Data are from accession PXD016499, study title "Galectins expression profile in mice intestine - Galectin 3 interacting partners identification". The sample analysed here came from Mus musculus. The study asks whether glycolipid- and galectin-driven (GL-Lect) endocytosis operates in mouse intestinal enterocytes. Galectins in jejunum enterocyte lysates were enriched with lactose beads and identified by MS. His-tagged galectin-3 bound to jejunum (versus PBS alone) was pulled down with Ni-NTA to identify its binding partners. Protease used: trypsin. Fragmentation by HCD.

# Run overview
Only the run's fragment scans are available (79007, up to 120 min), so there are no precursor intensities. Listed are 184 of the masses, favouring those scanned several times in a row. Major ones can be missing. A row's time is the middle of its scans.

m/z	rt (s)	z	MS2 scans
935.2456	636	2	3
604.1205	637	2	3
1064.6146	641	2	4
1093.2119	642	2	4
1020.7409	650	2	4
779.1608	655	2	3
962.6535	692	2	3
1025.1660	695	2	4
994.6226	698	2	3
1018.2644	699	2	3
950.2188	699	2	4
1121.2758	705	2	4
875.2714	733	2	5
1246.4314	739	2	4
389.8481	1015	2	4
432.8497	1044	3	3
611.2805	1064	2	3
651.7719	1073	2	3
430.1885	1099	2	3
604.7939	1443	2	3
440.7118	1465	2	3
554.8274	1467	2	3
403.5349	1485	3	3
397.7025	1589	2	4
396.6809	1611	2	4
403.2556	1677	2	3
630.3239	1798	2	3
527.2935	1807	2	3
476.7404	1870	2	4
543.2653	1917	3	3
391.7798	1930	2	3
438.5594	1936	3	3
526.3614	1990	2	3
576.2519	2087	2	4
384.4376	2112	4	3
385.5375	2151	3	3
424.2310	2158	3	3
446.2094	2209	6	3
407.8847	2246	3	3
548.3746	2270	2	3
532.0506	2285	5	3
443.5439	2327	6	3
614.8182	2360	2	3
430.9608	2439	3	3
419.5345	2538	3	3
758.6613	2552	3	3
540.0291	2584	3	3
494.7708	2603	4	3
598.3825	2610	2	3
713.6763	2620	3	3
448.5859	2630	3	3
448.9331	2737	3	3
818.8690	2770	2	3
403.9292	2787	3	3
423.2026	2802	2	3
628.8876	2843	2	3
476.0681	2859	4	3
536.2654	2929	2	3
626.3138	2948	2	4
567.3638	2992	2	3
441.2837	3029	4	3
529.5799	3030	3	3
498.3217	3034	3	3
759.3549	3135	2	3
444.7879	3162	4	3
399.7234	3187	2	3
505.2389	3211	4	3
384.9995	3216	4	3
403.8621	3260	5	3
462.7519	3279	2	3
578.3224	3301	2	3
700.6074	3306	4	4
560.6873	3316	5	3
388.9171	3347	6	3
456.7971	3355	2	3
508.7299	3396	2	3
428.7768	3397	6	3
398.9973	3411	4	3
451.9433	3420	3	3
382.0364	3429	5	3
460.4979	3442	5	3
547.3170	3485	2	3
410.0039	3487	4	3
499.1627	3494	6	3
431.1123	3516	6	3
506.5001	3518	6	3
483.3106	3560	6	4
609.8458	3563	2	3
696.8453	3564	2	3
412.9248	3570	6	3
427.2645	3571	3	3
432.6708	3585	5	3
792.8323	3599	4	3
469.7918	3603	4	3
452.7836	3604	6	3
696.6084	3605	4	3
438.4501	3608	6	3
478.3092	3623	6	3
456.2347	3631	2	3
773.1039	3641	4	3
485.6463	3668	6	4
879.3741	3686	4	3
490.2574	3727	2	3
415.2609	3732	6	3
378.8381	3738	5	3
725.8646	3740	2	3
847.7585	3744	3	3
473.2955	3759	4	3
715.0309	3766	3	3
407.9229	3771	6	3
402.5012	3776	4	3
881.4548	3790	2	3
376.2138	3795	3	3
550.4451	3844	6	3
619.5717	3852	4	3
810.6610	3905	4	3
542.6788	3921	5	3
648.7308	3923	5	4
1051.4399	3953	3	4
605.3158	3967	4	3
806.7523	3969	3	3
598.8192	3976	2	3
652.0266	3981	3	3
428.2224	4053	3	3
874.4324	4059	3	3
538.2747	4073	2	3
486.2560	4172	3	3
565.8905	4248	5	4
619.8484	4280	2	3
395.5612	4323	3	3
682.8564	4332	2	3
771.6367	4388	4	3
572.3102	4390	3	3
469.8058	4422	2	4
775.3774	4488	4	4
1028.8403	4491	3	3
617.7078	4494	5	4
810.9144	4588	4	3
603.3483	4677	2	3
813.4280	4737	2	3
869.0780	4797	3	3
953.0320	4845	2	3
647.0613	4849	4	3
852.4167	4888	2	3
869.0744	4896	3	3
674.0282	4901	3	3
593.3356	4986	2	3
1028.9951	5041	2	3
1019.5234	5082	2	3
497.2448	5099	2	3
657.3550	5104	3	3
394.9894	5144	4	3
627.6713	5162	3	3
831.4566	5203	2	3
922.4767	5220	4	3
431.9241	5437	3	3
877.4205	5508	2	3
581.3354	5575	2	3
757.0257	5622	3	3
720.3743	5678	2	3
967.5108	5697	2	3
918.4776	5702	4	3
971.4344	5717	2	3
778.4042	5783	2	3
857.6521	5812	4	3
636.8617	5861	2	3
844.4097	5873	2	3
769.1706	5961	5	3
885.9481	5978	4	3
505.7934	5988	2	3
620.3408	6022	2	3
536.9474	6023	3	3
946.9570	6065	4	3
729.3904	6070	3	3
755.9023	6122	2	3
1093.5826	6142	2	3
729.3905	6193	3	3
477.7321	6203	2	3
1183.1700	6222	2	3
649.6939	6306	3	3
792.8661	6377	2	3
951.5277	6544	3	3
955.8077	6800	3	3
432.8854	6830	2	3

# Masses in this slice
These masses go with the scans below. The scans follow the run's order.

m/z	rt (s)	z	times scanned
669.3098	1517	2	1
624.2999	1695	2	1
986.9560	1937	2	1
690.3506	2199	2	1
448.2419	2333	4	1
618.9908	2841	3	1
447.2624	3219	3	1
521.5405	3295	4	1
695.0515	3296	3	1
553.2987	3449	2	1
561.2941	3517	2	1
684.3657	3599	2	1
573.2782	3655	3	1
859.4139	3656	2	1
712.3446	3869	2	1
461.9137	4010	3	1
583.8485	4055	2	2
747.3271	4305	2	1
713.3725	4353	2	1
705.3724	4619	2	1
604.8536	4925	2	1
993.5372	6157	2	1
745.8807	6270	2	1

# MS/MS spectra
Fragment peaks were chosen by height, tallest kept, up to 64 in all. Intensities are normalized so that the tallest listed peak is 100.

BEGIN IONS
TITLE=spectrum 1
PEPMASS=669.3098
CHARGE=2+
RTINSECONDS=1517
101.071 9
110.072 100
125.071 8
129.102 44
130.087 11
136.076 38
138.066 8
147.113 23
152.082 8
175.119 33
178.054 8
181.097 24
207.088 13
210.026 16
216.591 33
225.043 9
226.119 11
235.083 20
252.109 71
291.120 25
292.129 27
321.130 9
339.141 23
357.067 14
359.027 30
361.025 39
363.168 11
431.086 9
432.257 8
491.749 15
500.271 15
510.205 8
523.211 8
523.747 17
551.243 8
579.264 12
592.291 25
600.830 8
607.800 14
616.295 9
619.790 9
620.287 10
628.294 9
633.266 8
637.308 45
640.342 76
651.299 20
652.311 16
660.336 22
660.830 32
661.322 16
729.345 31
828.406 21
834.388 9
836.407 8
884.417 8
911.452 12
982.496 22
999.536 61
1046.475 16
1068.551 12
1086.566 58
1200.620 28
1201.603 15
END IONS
Candidate: YQAM[+15.9949]VHC[+57.0215]GSIR 99%
Interpreted peaks:
mz,ion
175.119,y1
432.257,y4
592.291,y5
729.345,y6
828.406,y7
1046.475,y9
523.747,y9++
292.129,b2
363.168,b3
510.205,b4
911.452,y8-CH4SO
491.749,y9-CH4SO++
579.264,y10-NH3++
637.308,precursor-CH4SO++
101.071,Q immonium
110.072,H immonium
136.076,Y immonium

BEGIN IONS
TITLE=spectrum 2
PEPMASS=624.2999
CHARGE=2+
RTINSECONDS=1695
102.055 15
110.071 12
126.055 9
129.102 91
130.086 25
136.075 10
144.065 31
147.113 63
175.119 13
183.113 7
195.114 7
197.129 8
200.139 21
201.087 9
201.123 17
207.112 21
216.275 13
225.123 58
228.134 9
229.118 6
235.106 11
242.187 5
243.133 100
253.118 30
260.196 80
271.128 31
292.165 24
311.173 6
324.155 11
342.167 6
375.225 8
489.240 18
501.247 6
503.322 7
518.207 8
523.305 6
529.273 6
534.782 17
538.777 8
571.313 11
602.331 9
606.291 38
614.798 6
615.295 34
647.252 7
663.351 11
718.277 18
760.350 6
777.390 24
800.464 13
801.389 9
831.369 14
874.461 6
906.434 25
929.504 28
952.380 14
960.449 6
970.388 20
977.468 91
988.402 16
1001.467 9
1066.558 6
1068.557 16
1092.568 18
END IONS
Candidate: [+42.0106]-EVAENC[+57.0215]KDIK 75% or something else 25%
Interpreted peaks:
mz,ion
147.113,y1
260.196,y2
375.225,y3
503.322,y4
663.351,y5
777.390,y6
906.434,y7
977.468,y8
489.240,y8++
538.777,y9++
271.128,b2
342.167,b3
988.402,b8
129.102,y1-H2O
130.086,y1-NH3
242.187,y2-H2O
960.449,y8-NH3
253.118,b2-H2O
324.155,b3-H2O
970.388,b8-H2O
144.065,a1
243.133,a2
615.295,precursor-H2O++
201.087,int. AE
201.123,int. DI-CO
229.118,int. DI
102.055,E immonium

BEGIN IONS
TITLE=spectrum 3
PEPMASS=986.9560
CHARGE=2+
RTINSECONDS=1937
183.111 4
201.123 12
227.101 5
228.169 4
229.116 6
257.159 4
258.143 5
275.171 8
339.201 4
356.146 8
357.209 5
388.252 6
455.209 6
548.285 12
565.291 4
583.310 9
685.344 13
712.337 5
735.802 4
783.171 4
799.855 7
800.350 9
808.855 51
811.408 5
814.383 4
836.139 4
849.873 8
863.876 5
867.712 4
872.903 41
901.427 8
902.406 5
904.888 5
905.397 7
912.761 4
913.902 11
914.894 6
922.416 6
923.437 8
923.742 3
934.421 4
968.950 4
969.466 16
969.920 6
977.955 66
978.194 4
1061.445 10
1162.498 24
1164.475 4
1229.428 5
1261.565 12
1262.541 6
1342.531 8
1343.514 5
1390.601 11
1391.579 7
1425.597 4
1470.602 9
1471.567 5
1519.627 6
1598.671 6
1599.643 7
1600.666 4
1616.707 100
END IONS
Candidate: EVKPEEVTC[+57.0215]SEHC[+57.0215]LQK 99%
Interpreted peaks:
mz,ion
275.171,y2
388.252,y3
548.285,y4
685.344,y5
814.383,y6
901.427,y7
1061.445,y8
1162.498,y9
1261.565,y10
1390.601,y11
1519.627,y12
1616.707,y13
808.855,y13++
872.903,y14++
229.116,b2
357.209,b3
583.310,b5
712.337,b6
811.408,b7
849.873,b14++
913.902,b15++
257.159,y2-H2O
258.143,y2-NH3
1598.671,y13-H2O
799.855,y13-H2O++
800.350,y13-NH3++
339.201,b3-H2O
565.291,b5-H2O
904.888,b15-H2O++
905.397,b15-NH3++
201.123,a2
977.955,precursor-H2O++
227.101,int. PE
228.169,int. VK
356.146,int. PEE
455.209,int. PEEV

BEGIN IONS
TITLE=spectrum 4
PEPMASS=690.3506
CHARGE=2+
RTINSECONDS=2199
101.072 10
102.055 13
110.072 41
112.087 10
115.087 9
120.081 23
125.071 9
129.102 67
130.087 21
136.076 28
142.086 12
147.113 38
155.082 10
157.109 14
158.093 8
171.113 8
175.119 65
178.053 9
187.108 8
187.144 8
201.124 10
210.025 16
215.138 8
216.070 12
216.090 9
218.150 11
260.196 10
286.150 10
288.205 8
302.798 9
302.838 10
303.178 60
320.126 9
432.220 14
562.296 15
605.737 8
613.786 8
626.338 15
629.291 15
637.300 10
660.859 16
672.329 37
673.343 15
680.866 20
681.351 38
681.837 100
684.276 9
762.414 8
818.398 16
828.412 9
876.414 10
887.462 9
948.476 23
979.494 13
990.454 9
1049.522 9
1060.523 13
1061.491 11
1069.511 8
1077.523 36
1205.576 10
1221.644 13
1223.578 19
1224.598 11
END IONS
Candidate: RYLESLGEEQR 99%
Interpreted peaks:
mz,ion
175.119,y1
303.178,y2
432.220,y3
818.398,y7
1060.523,y9
1223.578,y10
562.296,b4
762.414,b6
948.476,b8
1077.523,b9
1205.576,b10
157.109,y1-H2O
158.093,y1-NH3
286.150,y2-NH3
1049.522,a9
681.351,precursor-H2O++
681.837,precursor-NH3++
171.113,int. LG
201.124,int. SL
101.072,Q immonium
102.055,E immonium
112.087,R-NH3 immonium
136.076,Y immonium

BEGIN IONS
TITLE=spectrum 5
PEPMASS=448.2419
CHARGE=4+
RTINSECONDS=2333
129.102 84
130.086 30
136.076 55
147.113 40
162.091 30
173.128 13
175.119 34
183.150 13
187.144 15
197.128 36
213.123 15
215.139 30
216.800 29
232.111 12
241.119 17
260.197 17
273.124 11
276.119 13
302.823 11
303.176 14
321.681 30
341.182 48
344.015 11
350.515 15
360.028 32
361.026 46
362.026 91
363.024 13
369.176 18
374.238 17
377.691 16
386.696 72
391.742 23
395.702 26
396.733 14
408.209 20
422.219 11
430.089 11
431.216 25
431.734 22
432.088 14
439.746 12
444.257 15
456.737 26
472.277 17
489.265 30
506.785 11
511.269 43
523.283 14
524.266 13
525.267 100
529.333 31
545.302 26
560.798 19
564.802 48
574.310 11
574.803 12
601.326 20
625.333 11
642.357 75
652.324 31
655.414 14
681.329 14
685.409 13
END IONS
Candidate: RRFPEEPHVPLEQR 99%
Interpreted peaks:
mz,ion
175.119,y1
303.176,y2
545.302,y4
642.357,y5
321.681,y5++
439.746,y7++
408.209,b6++
456.737,b7++
525.267,b8++
350.515,b8+++
574.803,b9++
625.333,y5-NH3

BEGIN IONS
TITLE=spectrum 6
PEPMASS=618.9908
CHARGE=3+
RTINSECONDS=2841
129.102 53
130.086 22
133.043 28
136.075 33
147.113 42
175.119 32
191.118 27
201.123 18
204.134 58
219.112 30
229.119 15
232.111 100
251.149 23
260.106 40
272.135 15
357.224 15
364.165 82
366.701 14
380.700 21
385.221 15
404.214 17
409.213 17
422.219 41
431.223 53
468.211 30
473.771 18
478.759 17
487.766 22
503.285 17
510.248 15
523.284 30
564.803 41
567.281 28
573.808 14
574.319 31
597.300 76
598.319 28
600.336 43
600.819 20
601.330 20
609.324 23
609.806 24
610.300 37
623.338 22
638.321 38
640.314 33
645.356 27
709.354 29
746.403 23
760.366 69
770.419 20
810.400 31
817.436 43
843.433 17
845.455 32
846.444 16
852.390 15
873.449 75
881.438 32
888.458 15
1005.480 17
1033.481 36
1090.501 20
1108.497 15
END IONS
Candidate: C[+57.0215]VIHIHTLATAAVSSM[+15.9949]K 99%
Interpreted peaks:
mz,ion
147.113,y1
468.211,y4
567.281,y5
638.321,y6
709.354,y7
810.400,y8
881.438,y9
260.106,b2
510.248,b4
623.338,b5
380.700,b6++
431.223,b7++
487.766,b8++
523.284,b9++
573.808,b10++
609.324,b11++
129.102,y1-H2O
130.086,y1-NH3
404.214,y4-CH4SO
503.285,y5-CH4SO
574.319,y6-CH4SO
645.356,y7-CH4SO
746.403,y8-CH4SO
817.436,y9-CH4SO
843.433,b7-H2O
422.219,b7-H2O++
478.759,b8-H2O++
564.803,b10-H2O++
133.043,a1
232.111,a2

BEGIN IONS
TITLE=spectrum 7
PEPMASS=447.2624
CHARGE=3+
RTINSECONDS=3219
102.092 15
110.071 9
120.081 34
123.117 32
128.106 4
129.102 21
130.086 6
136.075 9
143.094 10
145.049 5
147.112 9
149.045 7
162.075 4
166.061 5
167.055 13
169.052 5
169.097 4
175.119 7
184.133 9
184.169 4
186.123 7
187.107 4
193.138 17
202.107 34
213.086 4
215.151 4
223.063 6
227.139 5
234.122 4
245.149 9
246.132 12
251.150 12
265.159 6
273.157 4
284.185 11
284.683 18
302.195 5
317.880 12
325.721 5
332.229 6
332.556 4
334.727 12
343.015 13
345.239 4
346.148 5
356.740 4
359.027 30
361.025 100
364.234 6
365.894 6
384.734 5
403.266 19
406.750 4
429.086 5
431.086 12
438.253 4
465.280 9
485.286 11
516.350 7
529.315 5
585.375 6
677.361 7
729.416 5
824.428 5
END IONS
Candidate: IHLTPDFLAGKK 99%
Interpreted peaks:
mz,ion
147.112,y1
332.229,y3
403.266,y4
516.350,y5
438.253,y8++
251.150,b2
364.234,b3
465.280,b4
677.361,b6
824.428,b7
129.102,y1-H2O
130.086,y1-NH3
110.071,H immonium
120.081,F immonium

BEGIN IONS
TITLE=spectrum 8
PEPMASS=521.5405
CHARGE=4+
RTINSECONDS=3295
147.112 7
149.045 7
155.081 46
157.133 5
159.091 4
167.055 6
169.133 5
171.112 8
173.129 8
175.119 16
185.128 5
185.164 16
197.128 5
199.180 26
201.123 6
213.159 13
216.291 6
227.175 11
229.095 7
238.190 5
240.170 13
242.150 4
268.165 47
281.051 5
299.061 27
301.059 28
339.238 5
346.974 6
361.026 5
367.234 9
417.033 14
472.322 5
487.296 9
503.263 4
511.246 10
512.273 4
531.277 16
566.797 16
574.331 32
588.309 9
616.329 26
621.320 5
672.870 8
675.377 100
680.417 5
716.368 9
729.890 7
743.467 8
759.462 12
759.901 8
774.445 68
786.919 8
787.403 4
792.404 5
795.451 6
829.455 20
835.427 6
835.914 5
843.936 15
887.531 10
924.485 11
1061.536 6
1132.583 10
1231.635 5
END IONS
Candidate: ILAVNNNIVAHEDHAVVVR 99%
Interpreted peaks:
mz,ion
175.119,y1
472.322,y4
680.417,y6
795.451,y7
924.485,y8
1061.536,y9
531.277,y9++
1132.583,y10
566.797,y10++
1231.635,y11
616.329,y11++
672.870,y12++
729.890,y13++
786.919,y14++
843.936,y15++
227.175,b2
835.427,y15-NH3++
199.180,a2

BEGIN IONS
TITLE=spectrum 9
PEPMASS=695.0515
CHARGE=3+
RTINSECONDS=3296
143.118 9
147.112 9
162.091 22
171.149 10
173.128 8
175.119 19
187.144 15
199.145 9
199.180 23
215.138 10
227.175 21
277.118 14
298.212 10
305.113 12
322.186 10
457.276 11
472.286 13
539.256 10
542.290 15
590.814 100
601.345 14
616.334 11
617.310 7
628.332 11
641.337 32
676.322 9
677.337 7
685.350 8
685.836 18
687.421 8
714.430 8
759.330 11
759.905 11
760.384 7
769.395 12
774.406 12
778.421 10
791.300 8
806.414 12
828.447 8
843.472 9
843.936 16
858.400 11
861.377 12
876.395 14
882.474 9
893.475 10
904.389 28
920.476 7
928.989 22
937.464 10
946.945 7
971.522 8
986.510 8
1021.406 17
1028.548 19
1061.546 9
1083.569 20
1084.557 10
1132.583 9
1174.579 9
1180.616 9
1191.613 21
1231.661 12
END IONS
The same neutral mass as scan 8, at another charge and at about the same time. The peaks in common include scan 8's b2, y1, y9, y10, y11, y11++ and y15++.
Candidate: ILAVNNNIVAHEDHAVVVR 90%
Interpreted peaks:
mz,ion
175.119,y1
1061.546,y9
1132.583,y10
1231.661,y11
616.334,y11++
843.936,y15++
893.475,y16++
928.989,y17++
227.175,b2
298.212,b3
806.414,b15++
778.421,y7-NH3
920.476,y17-NH3++
199.180,a2

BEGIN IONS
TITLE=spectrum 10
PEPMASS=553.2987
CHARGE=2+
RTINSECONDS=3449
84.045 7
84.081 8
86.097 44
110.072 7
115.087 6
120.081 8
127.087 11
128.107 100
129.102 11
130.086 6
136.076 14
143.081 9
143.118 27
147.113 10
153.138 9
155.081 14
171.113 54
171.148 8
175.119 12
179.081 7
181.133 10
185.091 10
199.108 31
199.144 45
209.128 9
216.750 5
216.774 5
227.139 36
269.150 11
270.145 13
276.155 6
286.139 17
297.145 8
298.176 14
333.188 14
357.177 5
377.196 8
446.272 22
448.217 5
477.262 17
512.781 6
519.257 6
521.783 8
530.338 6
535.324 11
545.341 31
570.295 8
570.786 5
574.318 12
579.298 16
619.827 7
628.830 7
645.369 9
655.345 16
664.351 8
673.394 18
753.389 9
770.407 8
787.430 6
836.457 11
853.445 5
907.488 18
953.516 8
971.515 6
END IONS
Candidate: [+26.0157]-TAAYVNAIEK 70% or something else 30%
Interpreted peaks:
mz,ion
147.113,y1
276.155,y2
574.318,y5
673.394,y6
836.457,y7
907.488,y8
199.108,b2
270.145,b3
129.102,y1-H2O
130.086,y1-NH3
171.113,a2
448.217,int. AYVN
84.045,E-H2O immonium
84.081,K-NH3 immonium
86.097,L/I immonium
136.076,Y immonium

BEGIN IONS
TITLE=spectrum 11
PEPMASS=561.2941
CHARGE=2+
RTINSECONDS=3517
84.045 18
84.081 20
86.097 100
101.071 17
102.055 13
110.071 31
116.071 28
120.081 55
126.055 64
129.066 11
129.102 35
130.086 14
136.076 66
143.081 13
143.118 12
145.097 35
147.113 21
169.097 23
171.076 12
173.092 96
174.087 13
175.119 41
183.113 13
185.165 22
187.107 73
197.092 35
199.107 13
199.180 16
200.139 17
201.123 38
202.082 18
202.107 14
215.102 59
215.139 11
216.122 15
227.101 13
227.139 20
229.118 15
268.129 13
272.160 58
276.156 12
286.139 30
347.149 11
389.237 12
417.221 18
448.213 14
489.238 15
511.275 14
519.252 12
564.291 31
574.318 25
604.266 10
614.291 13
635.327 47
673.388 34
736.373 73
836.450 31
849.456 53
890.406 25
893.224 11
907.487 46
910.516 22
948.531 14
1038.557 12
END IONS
Candidate: [+42.0106]-TAAYVNAIEK 70% or something else 30%
Interpreted peaks:
mz,ion
147.113,y1
276.156,y2
389.237,y3
574.318,y5
673.388,y6
836.450,y7
907.487,y8
215.102,b2
286.139,b3
129.102,y1-H2O
130.086,y1-NH3
197.092,b2-H2O
268.129,b3-H2O
116.071,a1
187.107,a2
84.045,E-H2O immonium
84.081,K-NH3 immonium
86.097,L/I immonium
102.055,E immonium
136.076,Y immonium

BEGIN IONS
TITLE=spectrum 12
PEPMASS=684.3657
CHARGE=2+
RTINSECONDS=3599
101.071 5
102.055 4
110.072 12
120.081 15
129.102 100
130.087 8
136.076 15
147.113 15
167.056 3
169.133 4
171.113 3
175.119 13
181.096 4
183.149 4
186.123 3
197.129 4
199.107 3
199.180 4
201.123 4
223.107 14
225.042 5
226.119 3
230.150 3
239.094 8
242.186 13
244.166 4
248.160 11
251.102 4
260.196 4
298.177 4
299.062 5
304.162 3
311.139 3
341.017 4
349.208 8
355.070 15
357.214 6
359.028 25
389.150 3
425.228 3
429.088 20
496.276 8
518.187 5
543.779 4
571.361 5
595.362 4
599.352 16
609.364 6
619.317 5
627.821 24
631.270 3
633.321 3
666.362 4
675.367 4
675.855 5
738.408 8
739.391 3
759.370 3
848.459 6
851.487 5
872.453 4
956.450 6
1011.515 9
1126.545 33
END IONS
Candidate: LKDC[+57.0215]IELFTTK 99%
Interpreted peaks:
mz,ion
147.113,y1
248.160,y2
349.208,y3
496.276,y4
609.364,y5
738.408,y6
851.487,y7
1011.515,y8
1126.545,y9
627.821,y10++
242.186,b2
357.214,b3
759.370,b6
872.453,b7
129.102,y1-H2O
130.087,y1-NH3
230.150,y2-H2O
675.855,precursor-NH3++
389.150,int. DC[+57.0215]I
518.187,int. DC[+57.0215]IE
102.055,E immonium
120.081,F immonium

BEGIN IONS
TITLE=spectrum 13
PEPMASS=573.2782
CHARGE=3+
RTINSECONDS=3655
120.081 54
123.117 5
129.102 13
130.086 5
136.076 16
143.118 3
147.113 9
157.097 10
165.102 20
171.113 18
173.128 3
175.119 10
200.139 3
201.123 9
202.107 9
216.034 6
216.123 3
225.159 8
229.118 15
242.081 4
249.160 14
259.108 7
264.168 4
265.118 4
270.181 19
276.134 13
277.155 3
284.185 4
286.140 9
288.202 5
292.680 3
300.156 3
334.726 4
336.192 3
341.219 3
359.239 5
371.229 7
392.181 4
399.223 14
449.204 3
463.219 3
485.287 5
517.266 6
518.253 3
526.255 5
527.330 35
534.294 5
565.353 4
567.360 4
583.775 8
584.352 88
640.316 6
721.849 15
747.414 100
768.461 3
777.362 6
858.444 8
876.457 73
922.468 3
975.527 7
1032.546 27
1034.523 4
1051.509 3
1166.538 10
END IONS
Candidate: FQYIDENQDRYVK 99%
Interpreted peaks:
mz,ion
147.113,y1
565.353,y4
922.468,y7
1051.509,y8
526.255,y8++
1166.538,y9
583.775,y9++
640.316,y10++
721.849,y11++
276.134,b2
129.102,y1-H2O
130.086,y1-NH3
259.108,b2-NH3
777.362,b12-H2O++
392.181,int. YID
120.081,F immonium
136.076,Y immonium

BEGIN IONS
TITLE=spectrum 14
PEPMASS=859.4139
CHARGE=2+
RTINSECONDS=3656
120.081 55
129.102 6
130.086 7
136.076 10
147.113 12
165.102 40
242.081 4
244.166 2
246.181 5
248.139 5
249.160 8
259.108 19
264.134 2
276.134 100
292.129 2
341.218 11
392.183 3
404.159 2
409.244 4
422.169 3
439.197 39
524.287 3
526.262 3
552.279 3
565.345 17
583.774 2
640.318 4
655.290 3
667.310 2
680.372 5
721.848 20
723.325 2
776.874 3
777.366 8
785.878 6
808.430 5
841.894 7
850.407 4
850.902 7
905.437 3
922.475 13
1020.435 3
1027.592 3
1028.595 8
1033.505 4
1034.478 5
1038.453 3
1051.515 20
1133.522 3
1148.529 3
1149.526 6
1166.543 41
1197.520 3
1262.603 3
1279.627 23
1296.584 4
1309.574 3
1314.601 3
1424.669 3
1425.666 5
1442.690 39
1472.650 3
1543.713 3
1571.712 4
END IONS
The same neutral mass as scan 13, at another charge and at about the same time. The peaks in common include that scan's y4, y7, y8, y8++, y9, y9++, y10++ and y11++.
Candidate: FQYIDENQDRYVK 99%
Interpreted peaks:
mz,ion
147.113,y1
246.181,y2
409.244,y3
565.345,y4
680.372,y5
808.430,y6
922.475,y7
1051.515,y8
526.262,y8++
1166.543,y9
583.774,y9++
1279.627,y10
640.318,y10++
1442.690,y11
721.848,y11++
785.878,y12++
276.134,b2
439.197,b3
552.279,b4
667.310,b5
1038.453,b8
1309.574,b10
655.290,b10++
1472.650,b11
1571.712,b12
129.102,y1-H2O
130.086,y1-NH3
1033.505,y8-H2O
1148.529,y9-H2O
1149.526,y9-NH3
1262.603,y10-NH3
1424.669,y11-H2O
1425.666,y11-NH3
776.874,y12-H2O++
259.108,b2-NH3
422.169,b3-NH3
1020.435,b8-H2O
248.139,a2
524.287,a4
1543.713,a12
850.407,precursor-H2O++
850.902,precursor-NH3++
264.134,int. QY-CO
292.129,int. QY
392.183,int. YID
120.081,F immonium
136.076,Y immonium

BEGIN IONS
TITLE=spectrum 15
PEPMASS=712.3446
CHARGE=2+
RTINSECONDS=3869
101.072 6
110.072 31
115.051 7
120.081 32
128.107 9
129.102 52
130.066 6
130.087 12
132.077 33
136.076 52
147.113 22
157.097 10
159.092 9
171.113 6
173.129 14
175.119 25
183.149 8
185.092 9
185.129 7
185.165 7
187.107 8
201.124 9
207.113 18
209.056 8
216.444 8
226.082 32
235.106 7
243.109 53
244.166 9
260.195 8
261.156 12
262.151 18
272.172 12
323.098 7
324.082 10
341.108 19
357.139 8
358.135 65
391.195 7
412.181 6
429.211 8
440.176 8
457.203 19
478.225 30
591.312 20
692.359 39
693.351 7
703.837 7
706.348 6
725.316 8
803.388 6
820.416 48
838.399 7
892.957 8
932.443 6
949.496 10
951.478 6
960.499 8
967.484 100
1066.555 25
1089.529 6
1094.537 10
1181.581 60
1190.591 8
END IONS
Candidate: NQDVFQTLSESR 99%
Interpreted peaks:
mz,ion
175.119,y1
262.151,y2
391.195,y3
478.225,y4
591.312,y5
692.359,y6
820.416,y7
967.484,y8
1066.555,y9
1181.581,y10
243.109,b2
358.135,b3
457.203,b4
803.388,y7-NH3
226.082,b2-NH3
341.108,b3-NH3
440.176,b4-NH3
429.211,a4
703.837,precursor-NH3++
173.129,int. LS-CO
201.124,int. LS
101.072,Q immonium
120.081,F immonium

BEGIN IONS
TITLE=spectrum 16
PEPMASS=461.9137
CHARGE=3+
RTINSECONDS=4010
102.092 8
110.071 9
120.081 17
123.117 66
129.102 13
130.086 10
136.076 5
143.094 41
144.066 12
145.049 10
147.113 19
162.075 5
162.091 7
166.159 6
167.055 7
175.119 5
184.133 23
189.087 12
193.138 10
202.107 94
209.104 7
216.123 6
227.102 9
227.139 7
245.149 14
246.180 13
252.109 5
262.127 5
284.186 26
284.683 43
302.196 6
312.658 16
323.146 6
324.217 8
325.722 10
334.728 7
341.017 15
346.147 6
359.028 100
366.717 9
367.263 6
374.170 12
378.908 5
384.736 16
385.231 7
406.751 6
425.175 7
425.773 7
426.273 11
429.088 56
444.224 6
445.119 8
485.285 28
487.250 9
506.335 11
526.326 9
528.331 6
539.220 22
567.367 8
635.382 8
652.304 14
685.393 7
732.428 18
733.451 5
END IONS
Candidate: DTAHNLPEFIVK 99%
Interpreted peaks:
mz,ion
147.113,y1
246.180,y2
506.335,y4
635.382,y5
732.428,y6
366.717,y6++
425.175,b4
539.220,b5
652.304,b6
129.102,y1-H2O
130.086,y1-NH3
189.087,a2
110.071,H immonium
120.081,F immonium

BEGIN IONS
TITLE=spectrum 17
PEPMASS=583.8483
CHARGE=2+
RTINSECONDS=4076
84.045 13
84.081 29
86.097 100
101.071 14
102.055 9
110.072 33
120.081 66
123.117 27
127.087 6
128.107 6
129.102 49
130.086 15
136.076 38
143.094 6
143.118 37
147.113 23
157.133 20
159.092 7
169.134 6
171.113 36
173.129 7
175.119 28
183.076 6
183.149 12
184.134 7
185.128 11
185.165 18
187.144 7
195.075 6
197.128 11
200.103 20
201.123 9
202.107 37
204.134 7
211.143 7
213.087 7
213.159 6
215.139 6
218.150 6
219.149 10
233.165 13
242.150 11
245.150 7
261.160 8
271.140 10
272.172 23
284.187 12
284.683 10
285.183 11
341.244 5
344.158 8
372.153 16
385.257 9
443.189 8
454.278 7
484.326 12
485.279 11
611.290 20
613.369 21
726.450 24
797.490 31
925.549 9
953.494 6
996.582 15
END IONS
Candidate: AVAQALEVIPR 99%
Interpreted peaks:
mz,ion
175.119,y1
272.172,y2
385.257,y3
484.326,y4
613.369,y5
726.450,y6
797.490,y7
925.549,y8
996.582,y9
171.113,b2
242.150,b3
454.278,y8-H2O++
143.118,a2
271.140,int. AQA
84.045,E-H2O immonium
86.097,L/I immonium
101.071,Q immonium
102.055,E immonium

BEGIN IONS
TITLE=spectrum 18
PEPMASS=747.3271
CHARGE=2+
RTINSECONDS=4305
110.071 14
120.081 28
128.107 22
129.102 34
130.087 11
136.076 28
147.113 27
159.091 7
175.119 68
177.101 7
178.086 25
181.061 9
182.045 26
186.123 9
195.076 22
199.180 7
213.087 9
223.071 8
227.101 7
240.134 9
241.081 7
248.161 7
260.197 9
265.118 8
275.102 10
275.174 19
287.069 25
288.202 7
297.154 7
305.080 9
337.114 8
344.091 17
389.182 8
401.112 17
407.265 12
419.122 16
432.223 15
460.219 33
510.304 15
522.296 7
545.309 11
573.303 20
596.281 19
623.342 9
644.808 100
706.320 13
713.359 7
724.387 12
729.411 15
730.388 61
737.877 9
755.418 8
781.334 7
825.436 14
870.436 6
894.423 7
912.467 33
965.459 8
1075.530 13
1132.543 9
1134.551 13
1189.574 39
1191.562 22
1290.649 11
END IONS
Candidate: [+42.0106]-DM[+15.9949]GGYSTTTDFIK 70% or something else 30%
Interpreted peaks:
mz,ion
147.113,y1
260.197,y2
407.265,y3
522.296,y4
623.342,y5
724.387,y6
825.436,y7
912.467,y8
1075.530,y9
1132.543,y10
1189.574,y11
305.080,b2
419.122,b4
129.102,y1-H2O
130.087,y1-NH3
241.081,b2-CH4SO
287.069,b2-H2O
344.091,b3-H2O
401.112,b4-H2O
120.081,F immonium
136.076,Y immonium

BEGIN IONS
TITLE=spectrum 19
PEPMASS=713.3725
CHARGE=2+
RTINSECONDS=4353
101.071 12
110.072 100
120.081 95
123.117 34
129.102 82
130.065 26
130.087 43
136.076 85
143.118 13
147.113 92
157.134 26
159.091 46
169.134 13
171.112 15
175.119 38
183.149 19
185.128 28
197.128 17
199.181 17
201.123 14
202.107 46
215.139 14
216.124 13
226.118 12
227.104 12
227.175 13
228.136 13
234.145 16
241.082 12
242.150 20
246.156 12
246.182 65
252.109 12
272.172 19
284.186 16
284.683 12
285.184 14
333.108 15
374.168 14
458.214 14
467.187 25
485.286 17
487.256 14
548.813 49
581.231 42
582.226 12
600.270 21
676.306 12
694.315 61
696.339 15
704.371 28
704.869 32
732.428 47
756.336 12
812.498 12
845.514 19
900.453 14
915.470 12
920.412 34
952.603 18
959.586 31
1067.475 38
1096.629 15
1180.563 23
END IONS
Compared with scan 16, the neutral mass is about 42.01 Da heavier. Recurring here: scan 16's y1, y2 and y6. Moved by the same mass: scan 16's b4 to 467.187, b5 to 581.231, b6 to 694.315.
Candidate: [+42.0106]-DTAHNLPEFIVK 60% or something else 40%
Interpreted peaks:
mz,ion
147.113,y1
246.182,y2
732.428,y6
845.514,y7
548.813,y9++
467.187,b4
581.231,b5
694.315,b6
920.412,b8
1067.475,b9
1180.563,b10
129.102,y1-H2O
130.087,y1-NH3
241.082,b2-H2O
676.306,b6-H2O
704.371,precursor-H2O++
227.104,int. PE
228.136,int. NL
252.109,int. HN
374.168,int. PEF
487.256,int. LPEF
110.072,H immonium
120.081,F immonium
704.869,precursor-H2O++ 13C

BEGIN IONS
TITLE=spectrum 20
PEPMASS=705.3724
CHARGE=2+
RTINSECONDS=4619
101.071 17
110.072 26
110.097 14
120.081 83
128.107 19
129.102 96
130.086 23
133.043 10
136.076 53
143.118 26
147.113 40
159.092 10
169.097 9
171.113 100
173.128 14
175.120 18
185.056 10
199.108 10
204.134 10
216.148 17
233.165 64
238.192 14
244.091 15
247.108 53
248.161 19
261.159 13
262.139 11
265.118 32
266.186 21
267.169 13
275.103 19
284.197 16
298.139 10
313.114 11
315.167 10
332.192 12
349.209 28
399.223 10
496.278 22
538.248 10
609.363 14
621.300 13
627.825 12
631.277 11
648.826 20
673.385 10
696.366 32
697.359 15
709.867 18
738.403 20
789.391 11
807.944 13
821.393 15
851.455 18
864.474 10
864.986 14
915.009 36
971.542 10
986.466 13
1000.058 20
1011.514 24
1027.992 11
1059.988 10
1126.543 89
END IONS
Compared with scan 12, the neutral mass is about 42.01 Da heavier. Shared peaks include that scan's y2, y3, y4, y5, y6, y8, y9 and y10++. Shifted by that mass: that scan's b2 to 284.197, b3 to 399.223.
Candidate: [+42.0106]-LKDC[+57.0215]IELFTTK 85% or something else 15%
Interpreted peaks:
mz,ion
147.113,y1
248.161,y2
349.209,y3
496.278,y4
609.363,y5
738.403,y6
1011.514,y8
1126.543,y9
627.825,y10++
284.197,b2
399.223,b3
129.102,y1-H2O
130.086,y1-NH3
266.186,b2-H2O
267.169,b2-NH3
128.107,a1
696.366,precursor-H2O++
120.081,F immonium
133.043,C(cam) immonium

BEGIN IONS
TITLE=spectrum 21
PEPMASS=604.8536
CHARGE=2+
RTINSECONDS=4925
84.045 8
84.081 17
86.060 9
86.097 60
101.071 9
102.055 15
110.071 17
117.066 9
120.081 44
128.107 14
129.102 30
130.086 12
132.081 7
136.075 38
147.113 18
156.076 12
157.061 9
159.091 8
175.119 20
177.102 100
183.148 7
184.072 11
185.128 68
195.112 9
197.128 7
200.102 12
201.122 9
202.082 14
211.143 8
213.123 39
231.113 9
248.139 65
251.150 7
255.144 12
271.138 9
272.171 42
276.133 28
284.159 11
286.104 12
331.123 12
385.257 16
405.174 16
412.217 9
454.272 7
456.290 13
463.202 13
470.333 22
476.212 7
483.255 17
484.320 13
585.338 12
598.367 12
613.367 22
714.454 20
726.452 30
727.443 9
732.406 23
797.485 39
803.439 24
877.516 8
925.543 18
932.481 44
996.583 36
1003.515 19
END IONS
Against scan 17, this peptide measures about 42.01 Da heavier. Shared peaks include that scan's y2, y3, y4, y5, y6, y7, y8 and y9. Shifted by that mass: that scan's b2 to 213.123, b3 to 284.159.
Candidate: [+42.0106]-AVAQALEVIPR 85% or something else 15%
Interpreted peaks:
mz,ion
175.119,y1
272.171,y2
385.257,y3
484.320,y4
613.367,y5
726.452,y6
797.485,y7
925.543,y8
996.583,y9
213.123,b2
284.159,b3
412.217,b4
483.255,b5
255.144,y2-NH3
454.272,y8-H2O++
195.112,b2-H2O
86.060,a1
185.128,a2
271.138,int. AQA
84.045,E-H2O immonium
86.097,L/I immonium
101.071,Q immonium
102.055,E immonium

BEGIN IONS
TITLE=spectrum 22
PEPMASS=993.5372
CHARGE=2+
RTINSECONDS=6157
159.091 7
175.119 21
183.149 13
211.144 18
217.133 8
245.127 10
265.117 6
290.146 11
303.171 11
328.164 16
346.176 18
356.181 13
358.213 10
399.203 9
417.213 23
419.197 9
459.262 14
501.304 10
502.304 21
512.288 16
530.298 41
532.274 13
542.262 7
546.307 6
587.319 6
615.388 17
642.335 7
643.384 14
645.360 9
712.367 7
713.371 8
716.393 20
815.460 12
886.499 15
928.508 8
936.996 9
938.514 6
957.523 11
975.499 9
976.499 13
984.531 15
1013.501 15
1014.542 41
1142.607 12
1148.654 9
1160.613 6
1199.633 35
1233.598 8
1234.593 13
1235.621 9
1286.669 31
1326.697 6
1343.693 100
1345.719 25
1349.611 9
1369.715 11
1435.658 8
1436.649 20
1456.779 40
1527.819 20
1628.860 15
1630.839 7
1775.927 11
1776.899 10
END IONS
Candidate: LPFTALGSGQGAAVALLEDR 99%
Interpreted peaks:
mz,ion
175.119,y1
290.146,y2
532.274,y4
645.360,y5
716.393,y6
815.460,y7
886.499,y8
1142.607,y11
1199.633,y12
1286.669,y13
1343.693,y14
1456.779,y15
1527.819,y16
1628.860,y17
1775.927,y18
936.996,y19++
211.144,b2
358.213,b3
459.262,b4
530.298,b5
643.384,b6
512.288,b5-H2O
183.149,a2
502.304,a5
615.388,a6
984.531,precursor-H2O++
217.133,int. PF-CO
245.127,int. PF
328.164,int. QGAA
346.176,int. PFT
417.213,int. PFTA
587.319,int. PFTALG

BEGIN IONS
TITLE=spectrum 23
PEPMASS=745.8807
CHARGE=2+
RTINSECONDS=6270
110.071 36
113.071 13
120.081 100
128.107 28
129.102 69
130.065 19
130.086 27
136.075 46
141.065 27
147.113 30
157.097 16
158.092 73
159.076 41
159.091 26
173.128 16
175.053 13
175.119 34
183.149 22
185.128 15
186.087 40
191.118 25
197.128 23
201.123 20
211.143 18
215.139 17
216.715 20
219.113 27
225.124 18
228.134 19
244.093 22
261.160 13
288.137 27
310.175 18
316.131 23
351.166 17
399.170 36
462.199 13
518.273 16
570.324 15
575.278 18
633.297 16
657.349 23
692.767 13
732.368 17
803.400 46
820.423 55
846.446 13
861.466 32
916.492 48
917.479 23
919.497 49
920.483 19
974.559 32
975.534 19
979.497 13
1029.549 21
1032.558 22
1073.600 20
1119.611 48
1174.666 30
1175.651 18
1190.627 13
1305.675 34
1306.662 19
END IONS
Candidate: FADQLIAVDHYAK 90%
Interpreted peaks:
mz,ion
147.113,y1
518.273,y4
633.297,y5
732.368,y6
803.400,y7
916.492,y8
219.113,b2
462.199,b4
575.278,b5
129.102,y1-H2O
130.086,y1-NH3
201.123,y2-NH3
316.131,b3-H2O
191.118,a2
110.071,H immonium
120.081,F immonium
136.075,Y immonium

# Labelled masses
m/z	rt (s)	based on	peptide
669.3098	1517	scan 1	YQAM[+15.9949]VHC[+57.0215]GSIR
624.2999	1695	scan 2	[+42.0106]-EVAENC[+57.0215]KDIK (uncertain)
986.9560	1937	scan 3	EVKPEEVTC[+57.0215]SEHC[+57.0215]LQK
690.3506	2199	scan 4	RYLESLGEEQR
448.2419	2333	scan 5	RRFPEEPHVPLEQR
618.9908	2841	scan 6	C[+57.0215]VIHIHTLATAAVSSM[+15.9949]K
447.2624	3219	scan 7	IHLTPDFLAGKK
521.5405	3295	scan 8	ILAVNNNIVAHEDHAVVVR
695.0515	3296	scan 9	ILAVNNNIVAHEDHAVVVR
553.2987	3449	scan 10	[+26.0157]-TAAYVNAIEK (uncertain)
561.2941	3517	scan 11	[+42.0106]-TAAYVNAIEK (uncertain)
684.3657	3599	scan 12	LKDC[+57.0215]IELFTTK
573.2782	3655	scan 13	FQYIDENQDRYVK
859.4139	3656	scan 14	FQYIDENQDRYVK
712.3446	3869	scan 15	NQDVFQTLSESR
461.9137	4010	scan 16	DTAHNLPEFIVK
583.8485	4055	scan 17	AVAQALEVIPR
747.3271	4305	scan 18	[+42.0106]-DM[+15.9949]GGYSTTTDFIK (uncertain)
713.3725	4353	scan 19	[+42.0106]-DTAHNLPEFIVK (uncertain)
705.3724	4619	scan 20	[+42.0106]-LKDC[+57.0215]IELFTTK
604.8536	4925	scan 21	[+42.0106]-AVAQALEVIPR
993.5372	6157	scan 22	LPFTALGSGQGAAVALLEDR
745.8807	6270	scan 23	FADQLIAVDHYAK